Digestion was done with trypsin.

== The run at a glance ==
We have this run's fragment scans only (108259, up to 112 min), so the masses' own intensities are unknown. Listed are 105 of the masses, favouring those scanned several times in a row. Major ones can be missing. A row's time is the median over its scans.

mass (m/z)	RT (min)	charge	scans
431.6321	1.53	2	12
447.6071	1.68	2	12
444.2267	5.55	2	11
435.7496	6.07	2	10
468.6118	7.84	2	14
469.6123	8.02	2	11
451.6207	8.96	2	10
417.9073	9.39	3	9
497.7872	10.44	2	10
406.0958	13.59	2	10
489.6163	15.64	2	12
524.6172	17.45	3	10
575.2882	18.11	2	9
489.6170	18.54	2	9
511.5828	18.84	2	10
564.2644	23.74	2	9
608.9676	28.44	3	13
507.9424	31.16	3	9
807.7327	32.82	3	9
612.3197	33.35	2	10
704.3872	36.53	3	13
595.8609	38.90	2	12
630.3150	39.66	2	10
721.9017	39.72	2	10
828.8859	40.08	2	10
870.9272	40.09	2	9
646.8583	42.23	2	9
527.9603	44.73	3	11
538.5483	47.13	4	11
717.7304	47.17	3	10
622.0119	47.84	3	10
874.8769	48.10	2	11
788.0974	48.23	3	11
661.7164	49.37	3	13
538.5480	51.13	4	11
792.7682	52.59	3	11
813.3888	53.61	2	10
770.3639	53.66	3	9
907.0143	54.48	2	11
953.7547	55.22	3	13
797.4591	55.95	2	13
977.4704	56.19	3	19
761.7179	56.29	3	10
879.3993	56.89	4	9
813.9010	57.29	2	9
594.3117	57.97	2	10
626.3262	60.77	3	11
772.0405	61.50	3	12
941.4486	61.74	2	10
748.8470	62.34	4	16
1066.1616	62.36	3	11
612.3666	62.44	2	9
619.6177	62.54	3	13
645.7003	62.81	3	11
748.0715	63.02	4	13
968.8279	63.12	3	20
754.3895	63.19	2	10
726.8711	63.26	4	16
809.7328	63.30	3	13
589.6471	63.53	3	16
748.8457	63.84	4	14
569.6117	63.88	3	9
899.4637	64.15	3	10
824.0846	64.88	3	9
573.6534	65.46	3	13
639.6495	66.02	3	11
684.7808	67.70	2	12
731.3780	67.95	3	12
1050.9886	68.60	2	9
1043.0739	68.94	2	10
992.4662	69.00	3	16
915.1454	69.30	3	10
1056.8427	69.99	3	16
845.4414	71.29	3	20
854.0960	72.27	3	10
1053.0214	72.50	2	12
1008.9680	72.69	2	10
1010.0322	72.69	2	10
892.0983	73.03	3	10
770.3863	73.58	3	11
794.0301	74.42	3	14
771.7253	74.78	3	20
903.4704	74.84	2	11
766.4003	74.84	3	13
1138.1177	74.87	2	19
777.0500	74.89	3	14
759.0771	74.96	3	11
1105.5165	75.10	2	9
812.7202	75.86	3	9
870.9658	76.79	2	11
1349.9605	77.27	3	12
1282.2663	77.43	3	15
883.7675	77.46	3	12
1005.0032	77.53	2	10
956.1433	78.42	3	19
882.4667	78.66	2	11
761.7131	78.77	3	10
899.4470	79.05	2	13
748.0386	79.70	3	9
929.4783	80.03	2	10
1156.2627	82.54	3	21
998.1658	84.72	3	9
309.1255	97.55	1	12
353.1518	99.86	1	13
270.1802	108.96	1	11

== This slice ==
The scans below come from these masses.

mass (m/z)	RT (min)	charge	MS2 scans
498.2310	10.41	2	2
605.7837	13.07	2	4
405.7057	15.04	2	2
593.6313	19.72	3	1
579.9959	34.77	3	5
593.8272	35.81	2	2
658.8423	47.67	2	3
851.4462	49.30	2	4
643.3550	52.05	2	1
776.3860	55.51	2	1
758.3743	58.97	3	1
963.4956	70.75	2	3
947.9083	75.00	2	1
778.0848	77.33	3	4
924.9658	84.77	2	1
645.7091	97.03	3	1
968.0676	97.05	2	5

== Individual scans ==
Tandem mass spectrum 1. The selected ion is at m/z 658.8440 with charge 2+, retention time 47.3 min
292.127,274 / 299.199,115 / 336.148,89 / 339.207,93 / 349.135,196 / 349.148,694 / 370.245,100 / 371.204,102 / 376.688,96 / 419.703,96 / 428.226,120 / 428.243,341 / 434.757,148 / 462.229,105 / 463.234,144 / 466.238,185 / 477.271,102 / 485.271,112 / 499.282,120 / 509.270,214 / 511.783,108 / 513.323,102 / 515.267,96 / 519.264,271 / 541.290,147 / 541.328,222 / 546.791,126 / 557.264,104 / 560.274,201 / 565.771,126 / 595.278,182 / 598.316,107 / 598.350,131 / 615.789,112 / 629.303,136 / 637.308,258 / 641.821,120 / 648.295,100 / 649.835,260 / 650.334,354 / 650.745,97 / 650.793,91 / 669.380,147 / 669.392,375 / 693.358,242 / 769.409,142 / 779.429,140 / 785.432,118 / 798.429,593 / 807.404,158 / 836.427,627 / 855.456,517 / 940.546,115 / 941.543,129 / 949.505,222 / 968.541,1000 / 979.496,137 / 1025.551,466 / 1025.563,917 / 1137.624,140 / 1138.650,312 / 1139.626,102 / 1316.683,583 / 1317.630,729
Best match: KAVELGAEGIGLC(cam), very strong, 99%
Fragment ions: 292.127 y2, 349.148 y3, 462.229 y4, 519.264 y5, 648.295 y6, 428.243 b4, 541.328 b5, 598.350 b6, 669.392 b7, 798.429 b8, 855.456 b9, 428.226 b9++, 968.541 b10, 1025.563 b11, 1138.650 b12, 649.835 p-H2O++, 650.334 p-NH3++, 1316.683 p

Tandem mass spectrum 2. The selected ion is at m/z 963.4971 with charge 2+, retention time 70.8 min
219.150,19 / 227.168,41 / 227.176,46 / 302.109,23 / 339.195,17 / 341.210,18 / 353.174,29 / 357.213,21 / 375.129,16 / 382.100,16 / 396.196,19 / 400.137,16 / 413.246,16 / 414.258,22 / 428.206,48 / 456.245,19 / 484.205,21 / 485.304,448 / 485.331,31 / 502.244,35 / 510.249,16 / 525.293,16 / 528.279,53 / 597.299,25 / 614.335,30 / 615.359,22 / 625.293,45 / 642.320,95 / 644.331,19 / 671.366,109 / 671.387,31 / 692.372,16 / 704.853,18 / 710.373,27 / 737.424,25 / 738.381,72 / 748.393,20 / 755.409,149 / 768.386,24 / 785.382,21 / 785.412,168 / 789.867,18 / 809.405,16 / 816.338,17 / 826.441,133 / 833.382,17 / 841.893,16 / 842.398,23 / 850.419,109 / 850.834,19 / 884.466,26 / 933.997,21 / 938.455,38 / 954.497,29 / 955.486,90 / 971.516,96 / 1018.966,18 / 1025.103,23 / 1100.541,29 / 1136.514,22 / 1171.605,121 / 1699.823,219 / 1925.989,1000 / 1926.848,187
Best match: LIWDNLAESVNGEPGLAK, very strong, 99%
Fragment ions: 485.304 y5, 671.366 y7, 785.412 y8, 971.516 y10, 1100.541 y11, 1171.605 y12, 1699.823 y16, 850.419 y16++, 227.176 b2, 528.279 b4, 642.320 b5, 755.409 b6, 826.441 b7, 955.486 b8, 768.386 y8-NH3, 841.893 y16-NH3++, 625.293 b5-NH3, 738.381 b6-NH3, 809.405 b7-NH3, 938.455 b8-NH3, 954.497 p-H2O++, 1925.989 p, 842.398 y16-NH3++ isotope

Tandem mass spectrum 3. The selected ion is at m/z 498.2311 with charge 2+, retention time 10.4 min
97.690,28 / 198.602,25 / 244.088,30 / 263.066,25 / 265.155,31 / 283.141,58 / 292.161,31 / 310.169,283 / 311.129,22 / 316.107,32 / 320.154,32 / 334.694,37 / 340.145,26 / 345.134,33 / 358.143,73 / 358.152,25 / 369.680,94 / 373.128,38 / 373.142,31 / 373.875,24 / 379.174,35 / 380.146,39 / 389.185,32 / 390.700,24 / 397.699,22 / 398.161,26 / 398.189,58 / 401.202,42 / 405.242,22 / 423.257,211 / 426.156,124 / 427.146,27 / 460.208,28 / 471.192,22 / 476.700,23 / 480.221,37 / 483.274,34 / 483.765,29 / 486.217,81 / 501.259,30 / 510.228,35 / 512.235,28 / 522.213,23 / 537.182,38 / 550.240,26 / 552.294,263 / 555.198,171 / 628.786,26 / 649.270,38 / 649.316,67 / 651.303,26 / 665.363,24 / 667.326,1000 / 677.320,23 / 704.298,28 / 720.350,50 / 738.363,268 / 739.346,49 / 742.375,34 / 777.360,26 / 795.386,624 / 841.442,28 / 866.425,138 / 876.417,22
Best match: EAGADEIYK, very strong, 99%
Fragment ions: 310.169 y2, 423.257 y3, 552.294 y4, 667.326 y5, 738.363 y6, 369.680 y6++, 795.386 y7, 398.189 y7++, 866.425 y8, 649.316 y5-H2O, 720.350 y6-H2O, 777.360 y7-H2O, 389.185 y7-H2O++, 311.129 b4-H2O, 426.156 b5-H2O, 555.198 b6-H2O

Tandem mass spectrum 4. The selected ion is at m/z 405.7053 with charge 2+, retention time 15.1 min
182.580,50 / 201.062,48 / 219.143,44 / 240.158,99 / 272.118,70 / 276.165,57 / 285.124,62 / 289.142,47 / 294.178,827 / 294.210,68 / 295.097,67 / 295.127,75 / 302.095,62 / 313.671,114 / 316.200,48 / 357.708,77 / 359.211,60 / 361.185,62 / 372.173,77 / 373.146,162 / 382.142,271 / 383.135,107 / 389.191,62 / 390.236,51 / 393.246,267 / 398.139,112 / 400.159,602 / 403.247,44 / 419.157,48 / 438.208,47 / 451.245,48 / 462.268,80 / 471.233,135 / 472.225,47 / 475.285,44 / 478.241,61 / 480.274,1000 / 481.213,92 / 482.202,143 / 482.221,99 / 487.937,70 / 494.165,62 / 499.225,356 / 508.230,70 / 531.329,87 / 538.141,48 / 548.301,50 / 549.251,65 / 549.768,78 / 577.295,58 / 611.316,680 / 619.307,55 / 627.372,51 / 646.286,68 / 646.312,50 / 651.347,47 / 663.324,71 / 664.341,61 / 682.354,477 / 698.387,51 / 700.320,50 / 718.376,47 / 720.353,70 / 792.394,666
Best match: QAMSVFK, strong, 90%
Fragment ions: 294.178 y2, 393.246 y3, 480.274 y4, 611.316 y5, 682.354 y6, 462.268 y4-H2O, 664.341 y6-H2O, 400.159 b4-H2O, 499.225 b5-H2O

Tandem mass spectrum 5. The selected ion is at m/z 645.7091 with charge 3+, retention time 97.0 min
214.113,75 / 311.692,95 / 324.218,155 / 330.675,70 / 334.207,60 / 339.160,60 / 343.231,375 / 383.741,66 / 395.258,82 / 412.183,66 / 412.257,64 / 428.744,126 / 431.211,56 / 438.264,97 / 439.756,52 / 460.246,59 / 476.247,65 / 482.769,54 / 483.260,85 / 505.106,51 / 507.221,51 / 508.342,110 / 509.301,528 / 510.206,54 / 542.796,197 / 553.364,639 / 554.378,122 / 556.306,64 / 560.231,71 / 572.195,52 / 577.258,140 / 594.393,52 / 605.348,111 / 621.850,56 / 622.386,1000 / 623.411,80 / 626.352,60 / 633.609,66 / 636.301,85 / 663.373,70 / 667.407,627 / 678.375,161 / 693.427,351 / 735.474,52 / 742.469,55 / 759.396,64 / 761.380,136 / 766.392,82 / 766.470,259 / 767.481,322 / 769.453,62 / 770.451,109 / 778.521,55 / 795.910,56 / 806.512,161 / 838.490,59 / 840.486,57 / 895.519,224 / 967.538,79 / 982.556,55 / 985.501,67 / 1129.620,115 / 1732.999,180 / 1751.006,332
Best match: ALPLINALFSEVNPIPVK, very strong, 99%
Fragment ions: 343.231 y3, 553.364 y5, 667.407 y6, 334.207 y6++, 766.470 y7, 383.741 y7++, 895.519 y8, 982.556 y9, 1129.620 y10, 621.850 y11++, 1751.006 y16, 395.258 b4, 508.342 b5, 622.386 b6, 693.427 b7, 806.512 b8, 439.756 y8-NH3++, 482.769 y9-H2O++, 483.260 y9-NH3++, 556.306 y10-H2O++, 1732.999 y16-H2O, 605.348 b6-NH3, 594.393 a6, 438.264 internal PLIN, 509.301 internal PLINA

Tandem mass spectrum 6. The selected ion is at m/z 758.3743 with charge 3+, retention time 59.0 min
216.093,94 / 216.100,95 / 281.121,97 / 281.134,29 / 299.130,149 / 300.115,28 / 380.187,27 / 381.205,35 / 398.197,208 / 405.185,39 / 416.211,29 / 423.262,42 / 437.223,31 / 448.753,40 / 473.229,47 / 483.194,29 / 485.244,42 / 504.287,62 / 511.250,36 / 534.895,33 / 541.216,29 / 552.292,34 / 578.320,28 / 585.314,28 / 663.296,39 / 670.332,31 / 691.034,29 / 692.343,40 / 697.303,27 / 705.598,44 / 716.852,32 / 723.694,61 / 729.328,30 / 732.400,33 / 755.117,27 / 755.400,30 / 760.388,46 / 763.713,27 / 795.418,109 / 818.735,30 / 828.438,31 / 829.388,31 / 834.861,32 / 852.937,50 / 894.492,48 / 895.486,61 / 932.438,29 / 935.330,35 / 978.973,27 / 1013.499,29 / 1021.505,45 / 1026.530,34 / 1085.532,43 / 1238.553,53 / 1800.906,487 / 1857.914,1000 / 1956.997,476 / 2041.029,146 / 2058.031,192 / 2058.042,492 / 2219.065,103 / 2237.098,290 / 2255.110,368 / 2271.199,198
Best match: NTTVGPEQEYFLVDKELYK, strong, 90%
Fragment ions: 423.262 y3, 795.418 y6, 894.492 y7, 504.287 y8++, 1800.906 y14, 1857.914 y15, 1956.997 y16, 2058.042 y17, 216.100 b2, 416.211 b4, 473.229 b5, 2041.029 y17-NH3, 299.130 b3-H2O, 300.115 b3-NH3, 398.197 b4-H2O

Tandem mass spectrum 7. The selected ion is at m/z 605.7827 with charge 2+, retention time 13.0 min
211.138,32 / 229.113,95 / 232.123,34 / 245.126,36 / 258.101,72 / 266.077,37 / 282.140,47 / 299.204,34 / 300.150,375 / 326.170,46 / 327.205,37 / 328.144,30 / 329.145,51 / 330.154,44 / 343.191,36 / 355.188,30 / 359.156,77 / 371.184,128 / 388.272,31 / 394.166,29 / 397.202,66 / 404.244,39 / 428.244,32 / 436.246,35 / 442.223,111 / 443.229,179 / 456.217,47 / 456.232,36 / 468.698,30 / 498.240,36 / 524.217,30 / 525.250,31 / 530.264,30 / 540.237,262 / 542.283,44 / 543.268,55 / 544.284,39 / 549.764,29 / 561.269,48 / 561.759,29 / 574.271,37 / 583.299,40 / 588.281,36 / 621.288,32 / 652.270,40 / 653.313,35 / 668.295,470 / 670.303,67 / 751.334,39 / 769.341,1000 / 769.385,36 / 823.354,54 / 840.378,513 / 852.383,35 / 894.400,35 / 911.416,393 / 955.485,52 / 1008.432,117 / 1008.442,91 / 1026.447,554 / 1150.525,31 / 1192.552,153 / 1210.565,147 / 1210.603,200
Best match: ALDAATQYDSR, very strong, 99%
Fragment ions: 540.237 y4, 668.295 y5, 769.341 y6, 840.378 y7, 911.416 y8, 456.217 y8++, 1026.447 y9, 300.150 b3, 371.184 b4, 442.223 b5, 543.268 b6, 245.126 y2-NH3, 751.334 y6-H2O, 823.354 y7-NH3, 894.400 y8-NH3, 1008.442 y9-H2O, 561.269 y10-H2O++, 561.759 y10-NH3++, 282.140 b3-H2O, 653.313 b7-H2O, 1210.565 p, 359.156 internal DAAT

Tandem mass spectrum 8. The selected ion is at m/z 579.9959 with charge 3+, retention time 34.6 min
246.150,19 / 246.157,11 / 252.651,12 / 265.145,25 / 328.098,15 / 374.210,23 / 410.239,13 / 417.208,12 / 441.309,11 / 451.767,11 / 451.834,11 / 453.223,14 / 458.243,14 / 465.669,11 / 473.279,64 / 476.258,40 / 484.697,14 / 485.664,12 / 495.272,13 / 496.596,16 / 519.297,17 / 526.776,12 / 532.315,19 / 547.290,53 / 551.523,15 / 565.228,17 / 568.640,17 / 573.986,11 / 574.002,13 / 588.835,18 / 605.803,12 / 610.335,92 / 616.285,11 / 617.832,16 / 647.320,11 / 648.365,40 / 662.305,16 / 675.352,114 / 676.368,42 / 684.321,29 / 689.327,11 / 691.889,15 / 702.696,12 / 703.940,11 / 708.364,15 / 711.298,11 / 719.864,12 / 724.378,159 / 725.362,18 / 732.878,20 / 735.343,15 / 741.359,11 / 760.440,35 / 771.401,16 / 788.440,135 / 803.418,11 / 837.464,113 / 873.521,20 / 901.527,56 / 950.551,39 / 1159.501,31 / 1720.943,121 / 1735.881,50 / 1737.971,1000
Best match: RAFTAQIIINHVQAR, very strong, 99%
Fragment ions: 246.157 y2, 374.210 y3, 473.279 y4, 610.335 y5, 724.378 y6, 837.464 y7, 950.551 y8, 532.315 y9++, 476.258 b4, 547.290 b5, 675.352 b6, 788.440 b7, 901.527 b8, 458.243 b4-H2O, 265.145 b5-H2O++, 771.401 b7-NH3, 519.297 a5, 760.440 a7, 873.521 a8, 574.002 p-H2O+++, 1737.971 p

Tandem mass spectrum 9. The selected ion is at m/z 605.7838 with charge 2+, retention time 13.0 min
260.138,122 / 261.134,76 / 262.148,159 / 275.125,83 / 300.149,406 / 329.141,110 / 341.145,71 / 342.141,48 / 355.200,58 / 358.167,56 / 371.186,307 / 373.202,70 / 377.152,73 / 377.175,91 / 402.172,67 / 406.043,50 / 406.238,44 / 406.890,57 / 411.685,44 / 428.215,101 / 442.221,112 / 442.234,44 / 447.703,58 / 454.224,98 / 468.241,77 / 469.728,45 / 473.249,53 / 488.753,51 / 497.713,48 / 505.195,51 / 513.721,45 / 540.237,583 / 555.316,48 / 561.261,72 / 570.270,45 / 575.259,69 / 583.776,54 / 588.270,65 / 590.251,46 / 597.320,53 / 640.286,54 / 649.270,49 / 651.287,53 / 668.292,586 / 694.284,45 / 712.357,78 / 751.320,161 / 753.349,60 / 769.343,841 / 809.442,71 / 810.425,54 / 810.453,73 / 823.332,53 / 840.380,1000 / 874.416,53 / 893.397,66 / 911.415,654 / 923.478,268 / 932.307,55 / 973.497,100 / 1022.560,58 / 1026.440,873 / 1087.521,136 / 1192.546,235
The same precursor as scan 7 and at about the same time. Recurring here: scan 7's b4, b5, y4, y5, y6, y7, y8 and y9.
Best match: ALDAATQYDSR, very strong, 99%
Fragment ions: 262.148 y2, 377.175 y3, 540.237 y4, 668.292 y5, 769.343 y6, 840.380 y7, 911.415 y8, 1026.440 y9, 513.721 y9++, 570.270 y10++, 300.149 b3, 371.186 b4, 442.234 b5, 751.320 y6-H2O, 411.685 y7-H2O++, 893.397 y8-H2O, 447.703 y8-NH3++, 561.261 y10-H2O++

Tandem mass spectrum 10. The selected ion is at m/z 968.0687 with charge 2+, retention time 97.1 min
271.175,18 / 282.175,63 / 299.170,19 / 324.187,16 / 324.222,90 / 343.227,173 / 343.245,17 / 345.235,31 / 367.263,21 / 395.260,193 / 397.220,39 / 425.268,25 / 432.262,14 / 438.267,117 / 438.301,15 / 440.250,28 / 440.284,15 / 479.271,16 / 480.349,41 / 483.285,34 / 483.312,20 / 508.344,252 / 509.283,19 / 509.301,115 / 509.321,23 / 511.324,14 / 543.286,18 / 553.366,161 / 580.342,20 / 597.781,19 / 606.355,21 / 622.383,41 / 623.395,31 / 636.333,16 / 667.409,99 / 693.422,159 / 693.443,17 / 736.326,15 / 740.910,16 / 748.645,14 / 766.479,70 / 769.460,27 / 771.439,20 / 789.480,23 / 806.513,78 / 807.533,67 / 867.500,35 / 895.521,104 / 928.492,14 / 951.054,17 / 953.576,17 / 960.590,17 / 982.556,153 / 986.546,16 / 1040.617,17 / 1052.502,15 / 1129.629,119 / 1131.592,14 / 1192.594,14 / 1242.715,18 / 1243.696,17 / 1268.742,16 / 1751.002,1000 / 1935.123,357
Same neutral mass as scan 5, at another charge and at about the same time. The peaks in common include scan 5's y3, y5, y6, y7, y8, y9, y10 and y16.
Best match: ALPLINALFSEVNPIPVK, very strong, 99%
Fragment ions: 343.227 y3, 553.366 y5, 667.409 y6, 766.479 y7, 895.521 y8, 982.556 y9, 1129.629 y10, 1242.715 y11, 1751.002 y16, 395.260 b4, 508.344 b5, 622.383 b6, 693.422 b7, 806.513 b8, 953.576 b9, 1040.617 b10, 1268.742 b12, 867.500 y16-NH3++, 789.480 b8-NH3, 480.349 a5, 1935.123 p, 299.170 internal INA, 438.267 internal PLIN

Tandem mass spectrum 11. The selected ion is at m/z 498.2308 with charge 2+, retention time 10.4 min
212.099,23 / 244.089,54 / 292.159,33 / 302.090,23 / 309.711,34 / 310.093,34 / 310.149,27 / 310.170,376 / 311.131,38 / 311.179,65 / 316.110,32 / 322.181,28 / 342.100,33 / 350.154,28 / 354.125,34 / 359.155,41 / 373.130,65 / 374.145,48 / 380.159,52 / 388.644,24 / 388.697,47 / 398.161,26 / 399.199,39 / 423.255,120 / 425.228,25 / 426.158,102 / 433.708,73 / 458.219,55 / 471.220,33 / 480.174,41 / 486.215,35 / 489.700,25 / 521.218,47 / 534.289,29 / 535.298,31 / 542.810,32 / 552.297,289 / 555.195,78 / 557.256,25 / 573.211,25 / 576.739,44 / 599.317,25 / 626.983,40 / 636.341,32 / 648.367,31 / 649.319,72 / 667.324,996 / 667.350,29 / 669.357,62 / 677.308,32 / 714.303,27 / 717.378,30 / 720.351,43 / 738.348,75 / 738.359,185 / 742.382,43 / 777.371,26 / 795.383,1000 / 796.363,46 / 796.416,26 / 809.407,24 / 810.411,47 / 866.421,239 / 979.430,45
The same precursor as scan 3 and at about the same time. The peaks in common include that scan's y2, y3, y4, y5, y6, y7 and y8.
Best match: EAGADEIYK, very strong, 99%
Fragment ions: 310.170 y2, 423.255 y3, 552.297 y4, 667.324 y5, 738.359 y6, 795.383 y7, 866.421 y8, 433.708 y8++, 573.211 b6, 534.289 y4-H2O, 649.319 y5-H2O, 720.351 y6-H2O, 777.371 y7-H2O, 311.131 b4-H2O, 426.158 b5-H2O, 555.195 b6-H2O, 244.089 internal GAD, 316.110 internal ADE, 373.130 internal GADE, 521.218 internal DEIY

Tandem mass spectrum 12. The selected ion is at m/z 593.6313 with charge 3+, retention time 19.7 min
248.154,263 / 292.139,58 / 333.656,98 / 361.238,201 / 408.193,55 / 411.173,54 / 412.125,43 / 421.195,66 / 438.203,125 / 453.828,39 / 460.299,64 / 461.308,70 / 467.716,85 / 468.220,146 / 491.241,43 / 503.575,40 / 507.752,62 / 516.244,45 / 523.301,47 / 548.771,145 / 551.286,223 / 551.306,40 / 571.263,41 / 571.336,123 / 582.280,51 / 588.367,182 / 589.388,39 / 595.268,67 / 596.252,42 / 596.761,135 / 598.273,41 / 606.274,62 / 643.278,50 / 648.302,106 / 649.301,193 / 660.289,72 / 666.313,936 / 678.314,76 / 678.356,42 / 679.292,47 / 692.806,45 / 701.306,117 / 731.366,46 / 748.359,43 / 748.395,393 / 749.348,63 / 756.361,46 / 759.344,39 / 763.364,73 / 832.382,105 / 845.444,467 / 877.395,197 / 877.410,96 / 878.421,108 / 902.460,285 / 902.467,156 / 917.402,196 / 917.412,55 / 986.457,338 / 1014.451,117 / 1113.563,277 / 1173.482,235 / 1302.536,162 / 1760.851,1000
Best match: ATHQLDPNGPC(cam)QVITK, very strong, 99%
Fragment ions: 248.154 y2, 361.238 y3, 460.299 y4, 588.367 y5, 748.395 y6, 845.444 y7, 902.467 y8, 1113.563 y10, 438.203 b4, 551.286 b5, 666.313 b6, 333.656 b6++, 763.364 b7, 877.410 b8, 467.716 b9++, 516.244 b10++, 596.252 b11++, 660.289 b12++, 571.336 y5-NH3, 731.366 y6-NH3, 548.771 y10-NH3++, 606.274 y11-NH3++, 292.139 b3-H2O, 648.302 b6-H2O, 917.412 b9-NH3, 1014.451 b10-NH3, 1173.482 b11-H2O, 1302.536 b12-NH3, 701.306 b13-NH3++

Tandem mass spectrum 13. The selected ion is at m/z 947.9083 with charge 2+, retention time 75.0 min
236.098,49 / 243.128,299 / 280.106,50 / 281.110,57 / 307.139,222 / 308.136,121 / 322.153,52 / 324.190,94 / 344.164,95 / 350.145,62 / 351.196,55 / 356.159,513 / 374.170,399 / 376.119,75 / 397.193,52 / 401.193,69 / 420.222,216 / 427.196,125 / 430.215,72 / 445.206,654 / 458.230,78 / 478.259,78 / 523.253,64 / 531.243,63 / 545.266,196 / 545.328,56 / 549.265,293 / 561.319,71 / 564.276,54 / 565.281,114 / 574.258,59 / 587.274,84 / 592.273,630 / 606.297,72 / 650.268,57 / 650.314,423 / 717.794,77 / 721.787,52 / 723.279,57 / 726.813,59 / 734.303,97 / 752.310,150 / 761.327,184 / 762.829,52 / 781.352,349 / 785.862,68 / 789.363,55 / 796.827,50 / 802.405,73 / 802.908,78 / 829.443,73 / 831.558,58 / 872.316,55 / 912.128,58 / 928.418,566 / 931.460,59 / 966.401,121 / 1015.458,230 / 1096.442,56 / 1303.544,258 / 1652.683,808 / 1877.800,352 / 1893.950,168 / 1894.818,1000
Best match: EIMAFC(cam)QSFMTELC(cam)K, very strong, 99%
Fragment ions: 307.139 y2, 420.222 y3, 549.265 y4, 650.314 y5, 781.352 y6, 928.418 y7, 1015.458 y8, 1303.544 y10, 761.327 y12++, 1652.683 y13, 243.128 b2, 374.170 b3, 445.206 b4, 592.273 b5, 752.310 b6, 356.159 b3-H2O, 427.196 b4-H2O, 574.258 b5-H2O, 734.303 b6-H2O, 1096.442 b9-H2O, 564.276 a5

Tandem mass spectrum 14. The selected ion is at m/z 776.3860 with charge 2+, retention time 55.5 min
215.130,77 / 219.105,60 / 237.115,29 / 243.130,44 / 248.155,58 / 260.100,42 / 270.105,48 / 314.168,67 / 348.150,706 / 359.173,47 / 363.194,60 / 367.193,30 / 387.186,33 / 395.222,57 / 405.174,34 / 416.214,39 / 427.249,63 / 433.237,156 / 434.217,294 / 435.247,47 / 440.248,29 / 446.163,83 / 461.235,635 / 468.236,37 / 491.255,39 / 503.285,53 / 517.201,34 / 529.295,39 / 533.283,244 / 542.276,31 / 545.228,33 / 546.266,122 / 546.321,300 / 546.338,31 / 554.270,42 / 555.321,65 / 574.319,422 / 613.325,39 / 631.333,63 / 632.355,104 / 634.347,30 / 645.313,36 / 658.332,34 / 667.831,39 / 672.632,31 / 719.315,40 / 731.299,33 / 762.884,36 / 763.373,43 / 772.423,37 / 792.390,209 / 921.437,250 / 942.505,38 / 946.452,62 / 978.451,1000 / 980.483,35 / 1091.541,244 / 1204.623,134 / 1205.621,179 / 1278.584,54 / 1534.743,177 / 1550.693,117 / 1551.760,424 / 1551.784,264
Best match: unknown

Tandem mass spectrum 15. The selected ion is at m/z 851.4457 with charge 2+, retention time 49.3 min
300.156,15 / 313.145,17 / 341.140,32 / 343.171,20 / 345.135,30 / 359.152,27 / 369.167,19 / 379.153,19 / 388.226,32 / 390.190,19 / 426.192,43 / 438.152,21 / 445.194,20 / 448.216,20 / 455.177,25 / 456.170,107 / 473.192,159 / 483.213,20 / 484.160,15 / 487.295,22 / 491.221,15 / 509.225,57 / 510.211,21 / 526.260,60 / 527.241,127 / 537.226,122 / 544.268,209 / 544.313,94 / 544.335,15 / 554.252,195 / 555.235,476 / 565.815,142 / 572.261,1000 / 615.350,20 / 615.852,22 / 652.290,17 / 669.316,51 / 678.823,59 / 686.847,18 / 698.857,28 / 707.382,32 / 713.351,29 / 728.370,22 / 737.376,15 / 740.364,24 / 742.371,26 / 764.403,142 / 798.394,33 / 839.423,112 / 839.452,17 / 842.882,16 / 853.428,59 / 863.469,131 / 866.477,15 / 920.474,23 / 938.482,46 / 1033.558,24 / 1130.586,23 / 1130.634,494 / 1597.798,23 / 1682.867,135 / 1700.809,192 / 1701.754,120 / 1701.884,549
Best match: AGTENVPGIVGYGVAAAR, very strong, 99%
Fragment ions: 388.226 y4, 487.295 y5, 544.313 y6, 707.382 y7, 764.403 y8, 863.469 y9, 1033.558 y11, 1130.634 y12, 565.815 y12++, 615.350 y13++, 359.152 b4, 473.192 b5, 572.261 b6, 669.316 b7, 839.423 b9, 938.482 b10, 728.370 y15-NH3++, 341.140 b4-H2O, 455.177 b5-H2O, 456.170 b5-NH3, 554.252 b6-H2O, 555.235 b6-NH3, 652.290 b7-NH3, 920.474 b10-H2O, 544.268 a6, 1701.884 p, 345.135 internal TEN, 615.852 y13++ isotope

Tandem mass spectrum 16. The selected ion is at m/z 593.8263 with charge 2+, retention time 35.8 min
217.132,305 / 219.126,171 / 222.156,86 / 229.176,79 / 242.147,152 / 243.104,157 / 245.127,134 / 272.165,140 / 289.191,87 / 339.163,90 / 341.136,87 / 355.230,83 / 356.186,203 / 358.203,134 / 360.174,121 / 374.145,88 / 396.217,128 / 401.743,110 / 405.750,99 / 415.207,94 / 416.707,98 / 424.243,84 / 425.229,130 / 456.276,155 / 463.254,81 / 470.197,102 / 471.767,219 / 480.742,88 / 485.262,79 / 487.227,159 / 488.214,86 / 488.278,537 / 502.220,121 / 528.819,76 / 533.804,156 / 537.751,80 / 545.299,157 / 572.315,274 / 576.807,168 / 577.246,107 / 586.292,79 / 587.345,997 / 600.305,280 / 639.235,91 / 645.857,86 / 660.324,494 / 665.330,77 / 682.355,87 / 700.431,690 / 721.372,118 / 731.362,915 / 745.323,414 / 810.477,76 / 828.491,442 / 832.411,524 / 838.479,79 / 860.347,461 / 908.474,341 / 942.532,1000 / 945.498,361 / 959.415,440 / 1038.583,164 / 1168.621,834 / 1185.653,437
Best match: AGLLTADELQR, moderate, 75%; none of these, very weak, 25%
Fragment ions: 545.299 y4, 660.324 y5, 731.362 y6, 832.411 y7, 416.707 y7++, 945.498 y8, 242.147 b3, 355.230 b4, 456.276 b5

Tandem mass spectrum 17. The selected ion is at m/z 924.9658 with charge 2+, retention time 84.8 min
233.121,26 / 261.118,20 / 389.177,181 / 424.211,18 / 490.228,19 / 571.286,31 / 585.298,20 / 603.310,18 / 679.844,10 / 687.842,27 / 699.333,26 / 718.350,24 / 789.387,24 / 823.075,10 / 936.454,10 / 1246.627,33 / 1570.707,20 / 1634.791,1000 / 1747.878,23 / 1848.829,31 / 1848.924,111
Best match: TIPYQPNVFAFFYNK, very strong, 99%
Fragment ions: 424.211 y3, 571.286 y4, 718.350 y5, 789.387 y6, 936.454 y7, 1246.627 y10, 687.842 y11++, 1634.791 y13, 1747.878 y14, 603.310 b5, 585.298 b5-H2O, 1848.924 p, 389.177 internal PYQ

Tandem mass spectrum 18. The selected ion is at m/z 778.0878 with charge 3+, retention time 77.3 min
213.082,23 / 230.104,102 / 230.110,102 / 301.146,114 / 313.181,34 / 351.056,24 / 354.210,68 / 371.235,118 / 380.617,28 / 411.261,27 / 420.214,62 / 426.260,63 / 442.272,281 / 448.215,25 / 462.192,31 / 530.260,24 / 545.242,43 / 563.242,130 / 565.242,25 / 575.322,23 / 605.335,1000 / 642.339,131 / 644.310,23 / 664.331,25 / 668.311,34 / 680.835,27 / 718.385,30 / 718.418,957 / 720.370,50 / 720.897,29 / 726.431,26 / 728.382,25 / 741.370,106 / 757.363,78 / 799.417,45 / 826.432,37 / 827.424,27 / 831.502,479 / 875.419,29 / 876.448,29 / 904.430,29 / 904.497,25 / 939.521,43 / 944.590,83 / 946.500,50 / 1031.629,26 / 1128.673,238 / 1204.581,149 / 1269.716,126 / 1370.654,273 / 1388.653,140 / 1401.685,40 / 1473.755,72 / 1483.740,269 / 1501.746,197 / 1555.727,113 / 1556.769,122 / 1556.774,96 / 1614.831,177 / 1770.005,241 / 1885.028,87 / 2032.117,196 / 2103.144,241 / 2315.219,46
Best match: TQAFDPSKLTDPSLIIYAPVR, very strong, 99%
Fragment ions: 371.235 y3, 442.272 y4, 605.335 y5, 718.418 y6, 831.502 y7, 944.590 y8, 1031.629 y9, 1128.673 y10, 1770.005 y16, 1885.028 y17, 2032.117 y18, 2103.144 y19, 230.110 b2, 301.146 b3, 448.215 b4, 563.242 b5, 875.419 b8, 1204.581 b11, 1388.653 b13, 1501.746 b14, 1614.831 b15, 354.210 y3-NH3, 720.897 y13-NH3++, 213.082 b2-NH3, 545.242 b5-H2O, 1370.654 b13-H2O, 1483.740 b14-H2O, 799.417 b15-NH3++, 1473.755 a14, 462.192 internal QAFD, 642.339 internal PSKLTD

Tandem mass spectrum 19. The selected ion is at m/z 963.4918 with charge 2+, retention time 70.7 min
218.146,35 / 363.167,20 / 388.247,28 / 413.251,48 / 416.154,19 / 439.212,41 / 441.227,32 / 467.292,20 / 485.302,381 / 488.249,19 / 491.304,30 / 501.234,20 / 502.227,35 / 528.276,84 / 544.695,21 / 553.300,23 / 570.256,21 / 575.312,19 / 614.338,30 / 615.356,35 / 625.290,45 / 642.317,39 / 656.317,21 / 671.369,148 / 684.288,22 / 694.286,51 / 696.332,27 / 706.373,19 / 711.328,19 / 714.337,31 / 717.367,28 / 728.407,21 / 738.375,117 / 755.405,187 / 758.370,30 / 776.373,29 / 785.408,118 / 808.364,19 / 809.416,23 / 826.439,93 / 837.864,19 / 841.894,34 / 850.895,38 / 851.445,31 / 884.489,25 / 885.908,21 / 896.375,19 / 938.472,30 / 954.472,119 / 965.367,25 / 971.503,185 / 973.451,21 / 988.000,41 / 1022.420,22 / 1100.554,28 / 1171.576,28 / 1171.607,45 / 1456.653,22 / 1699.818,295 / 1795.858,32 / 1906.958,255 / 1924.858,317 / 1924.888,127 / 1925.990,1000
The same precursor as scan 2 and at about the same time. Shared peaks include scan 2's b7, y5, y7, y8, y10, y11, y12 and y16.
Best match: LIWDNLAESVNGEPGLAK, very strong, 99%
Fragment ions: 218.146 y2, 388.247 y4, 485.302 y5, 614.338 y6, 671.369 y7, 785.408 y8, 884.489 y9, 971.503 y10, 1100.554 y11, 1171.607 y12, 1699.818 y16, 413.251 b3, 528.276 b4, 642.317 b5, 755.405 b6, 826.439 b7, 954.472 y10-NH3, 841.894 y16-NH3++, 1795.858 y17-NH3, 625.290 b5-NH3, 738.375 b6-NH3, 809.416 b7-NH3, 938.472 b8-NH3, 1925.990 p, 416.154 internal WDN

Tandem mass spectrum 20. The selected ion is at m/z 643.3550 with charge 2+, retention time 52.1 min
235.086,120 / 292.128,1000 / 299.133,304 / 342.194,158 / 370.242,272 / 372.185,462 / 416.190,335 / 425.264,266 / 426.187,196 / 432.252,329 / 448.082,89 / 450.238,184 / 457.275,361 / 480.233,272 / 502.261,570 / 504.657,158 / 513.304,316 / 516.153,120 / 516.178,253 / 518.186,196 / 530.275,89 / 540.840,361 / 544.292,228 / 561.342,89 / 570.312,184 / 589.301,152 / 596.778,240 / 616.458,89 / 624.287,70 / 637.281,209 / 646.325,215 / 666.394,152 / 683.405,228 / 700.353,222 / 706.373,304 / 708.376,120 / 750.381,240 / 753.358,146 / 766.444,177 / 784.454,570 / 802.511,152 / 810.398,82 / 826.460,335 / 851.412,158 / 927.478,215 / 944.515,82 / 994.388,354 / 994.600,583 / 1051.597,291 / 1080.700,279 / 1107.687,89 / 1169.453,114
Best match: KAIEAGLTPILC(cam), moderate, 75%; none of these, very weak, 25%
Fragment ions: 292.128 y2, 502.261 y4, 513.304 b5, 683.405 b7, 784.454 b8, 994.600 b10, 1107.687 b11, 826.460 y8-H2O, 666.394 b7-NH3, 766.444 b8-H2O, 432.252 b9-H2O++

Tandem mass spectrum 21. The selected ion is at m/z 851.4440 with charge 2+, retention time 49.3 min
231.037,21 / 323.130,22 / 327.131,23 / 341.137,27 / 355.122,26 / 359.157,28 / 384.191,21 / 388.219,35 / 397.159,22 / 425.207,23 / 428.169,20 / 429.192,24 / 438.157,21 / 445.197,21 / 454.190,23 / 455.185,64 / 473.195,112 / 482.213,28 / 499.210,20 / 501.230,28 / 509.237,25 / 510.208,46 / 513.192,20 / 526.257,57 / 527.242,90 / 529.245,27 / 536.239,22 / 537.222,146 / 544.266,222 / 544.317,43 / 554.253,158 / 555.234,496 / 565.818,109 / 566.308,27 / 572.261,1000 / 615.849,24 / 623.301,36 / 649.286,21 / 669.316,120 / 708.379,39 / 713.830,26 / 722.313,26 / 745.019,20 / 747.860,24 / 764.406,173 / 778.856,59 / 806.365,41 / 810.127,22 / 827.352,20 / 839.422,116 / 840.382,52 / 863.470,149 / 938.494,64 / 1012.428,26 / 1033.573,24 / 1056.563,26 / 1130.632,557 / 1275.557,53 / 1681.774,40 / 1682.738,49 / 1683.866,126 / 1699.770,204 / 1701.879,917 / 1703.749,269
The same precursor as scan 15 and at about the same time. Recurring here: scan 15's b9, b10, y6, y8, y9, y11, y12 and y12++.
Best match: AGTENVPGIVGYGVAAAR, strong, 90%
Fragment ions: 544.317 y6, 764.406 y8, 863.470 y9, 1033.573 y11, 1130.632 y12, 565.818 y12++, 359.157 b4, 473.195 b5, 572.261 b6, 669.316 b7, 839.422 b9, 938.494 b10, 455.185 b5-H2O, 554.253 b6-H2O, 555.234 b6-NH3, 544.266 a6, 1701.879 p

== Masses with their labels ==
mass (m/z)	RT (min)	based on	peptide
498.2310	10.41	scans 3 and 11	EAGADEIYK
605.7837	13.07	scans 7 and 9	ALDAATQYDSR
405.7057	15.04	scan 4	QAMSVFK
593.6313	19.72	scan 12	ATHQLDPNGPC(cam)QVITK
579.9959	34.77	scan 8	RAFTAQIIINHVQAR
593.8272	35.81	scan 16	AGLLTADELQR (uncertain)
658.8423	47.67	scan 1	KAVELGAEGIGLC(cam)
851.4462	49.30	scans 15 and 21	AGTENVPGIVGYGVAAAR
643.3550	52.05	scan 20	KAIEAGLTPILC(cam) (uncertain)
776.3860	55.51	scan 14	unknown
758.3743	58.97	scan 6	NTTVGPEQEYFLVDKELYK
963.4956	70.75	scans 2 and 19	LIWDNLAESVNGEPGLAK
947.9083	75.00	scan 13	EIMAFC(cam)QSFMTELC(cam)K
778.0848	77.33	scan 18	TQAFDPSKLTDPSLIIYAPVR
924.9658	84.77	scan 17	TIPYQPNVFAFFYNK
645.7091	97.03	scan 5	ALPLINALFSEVNPIPVK
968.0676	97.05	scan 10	ALPLINALFSEVNPIPVK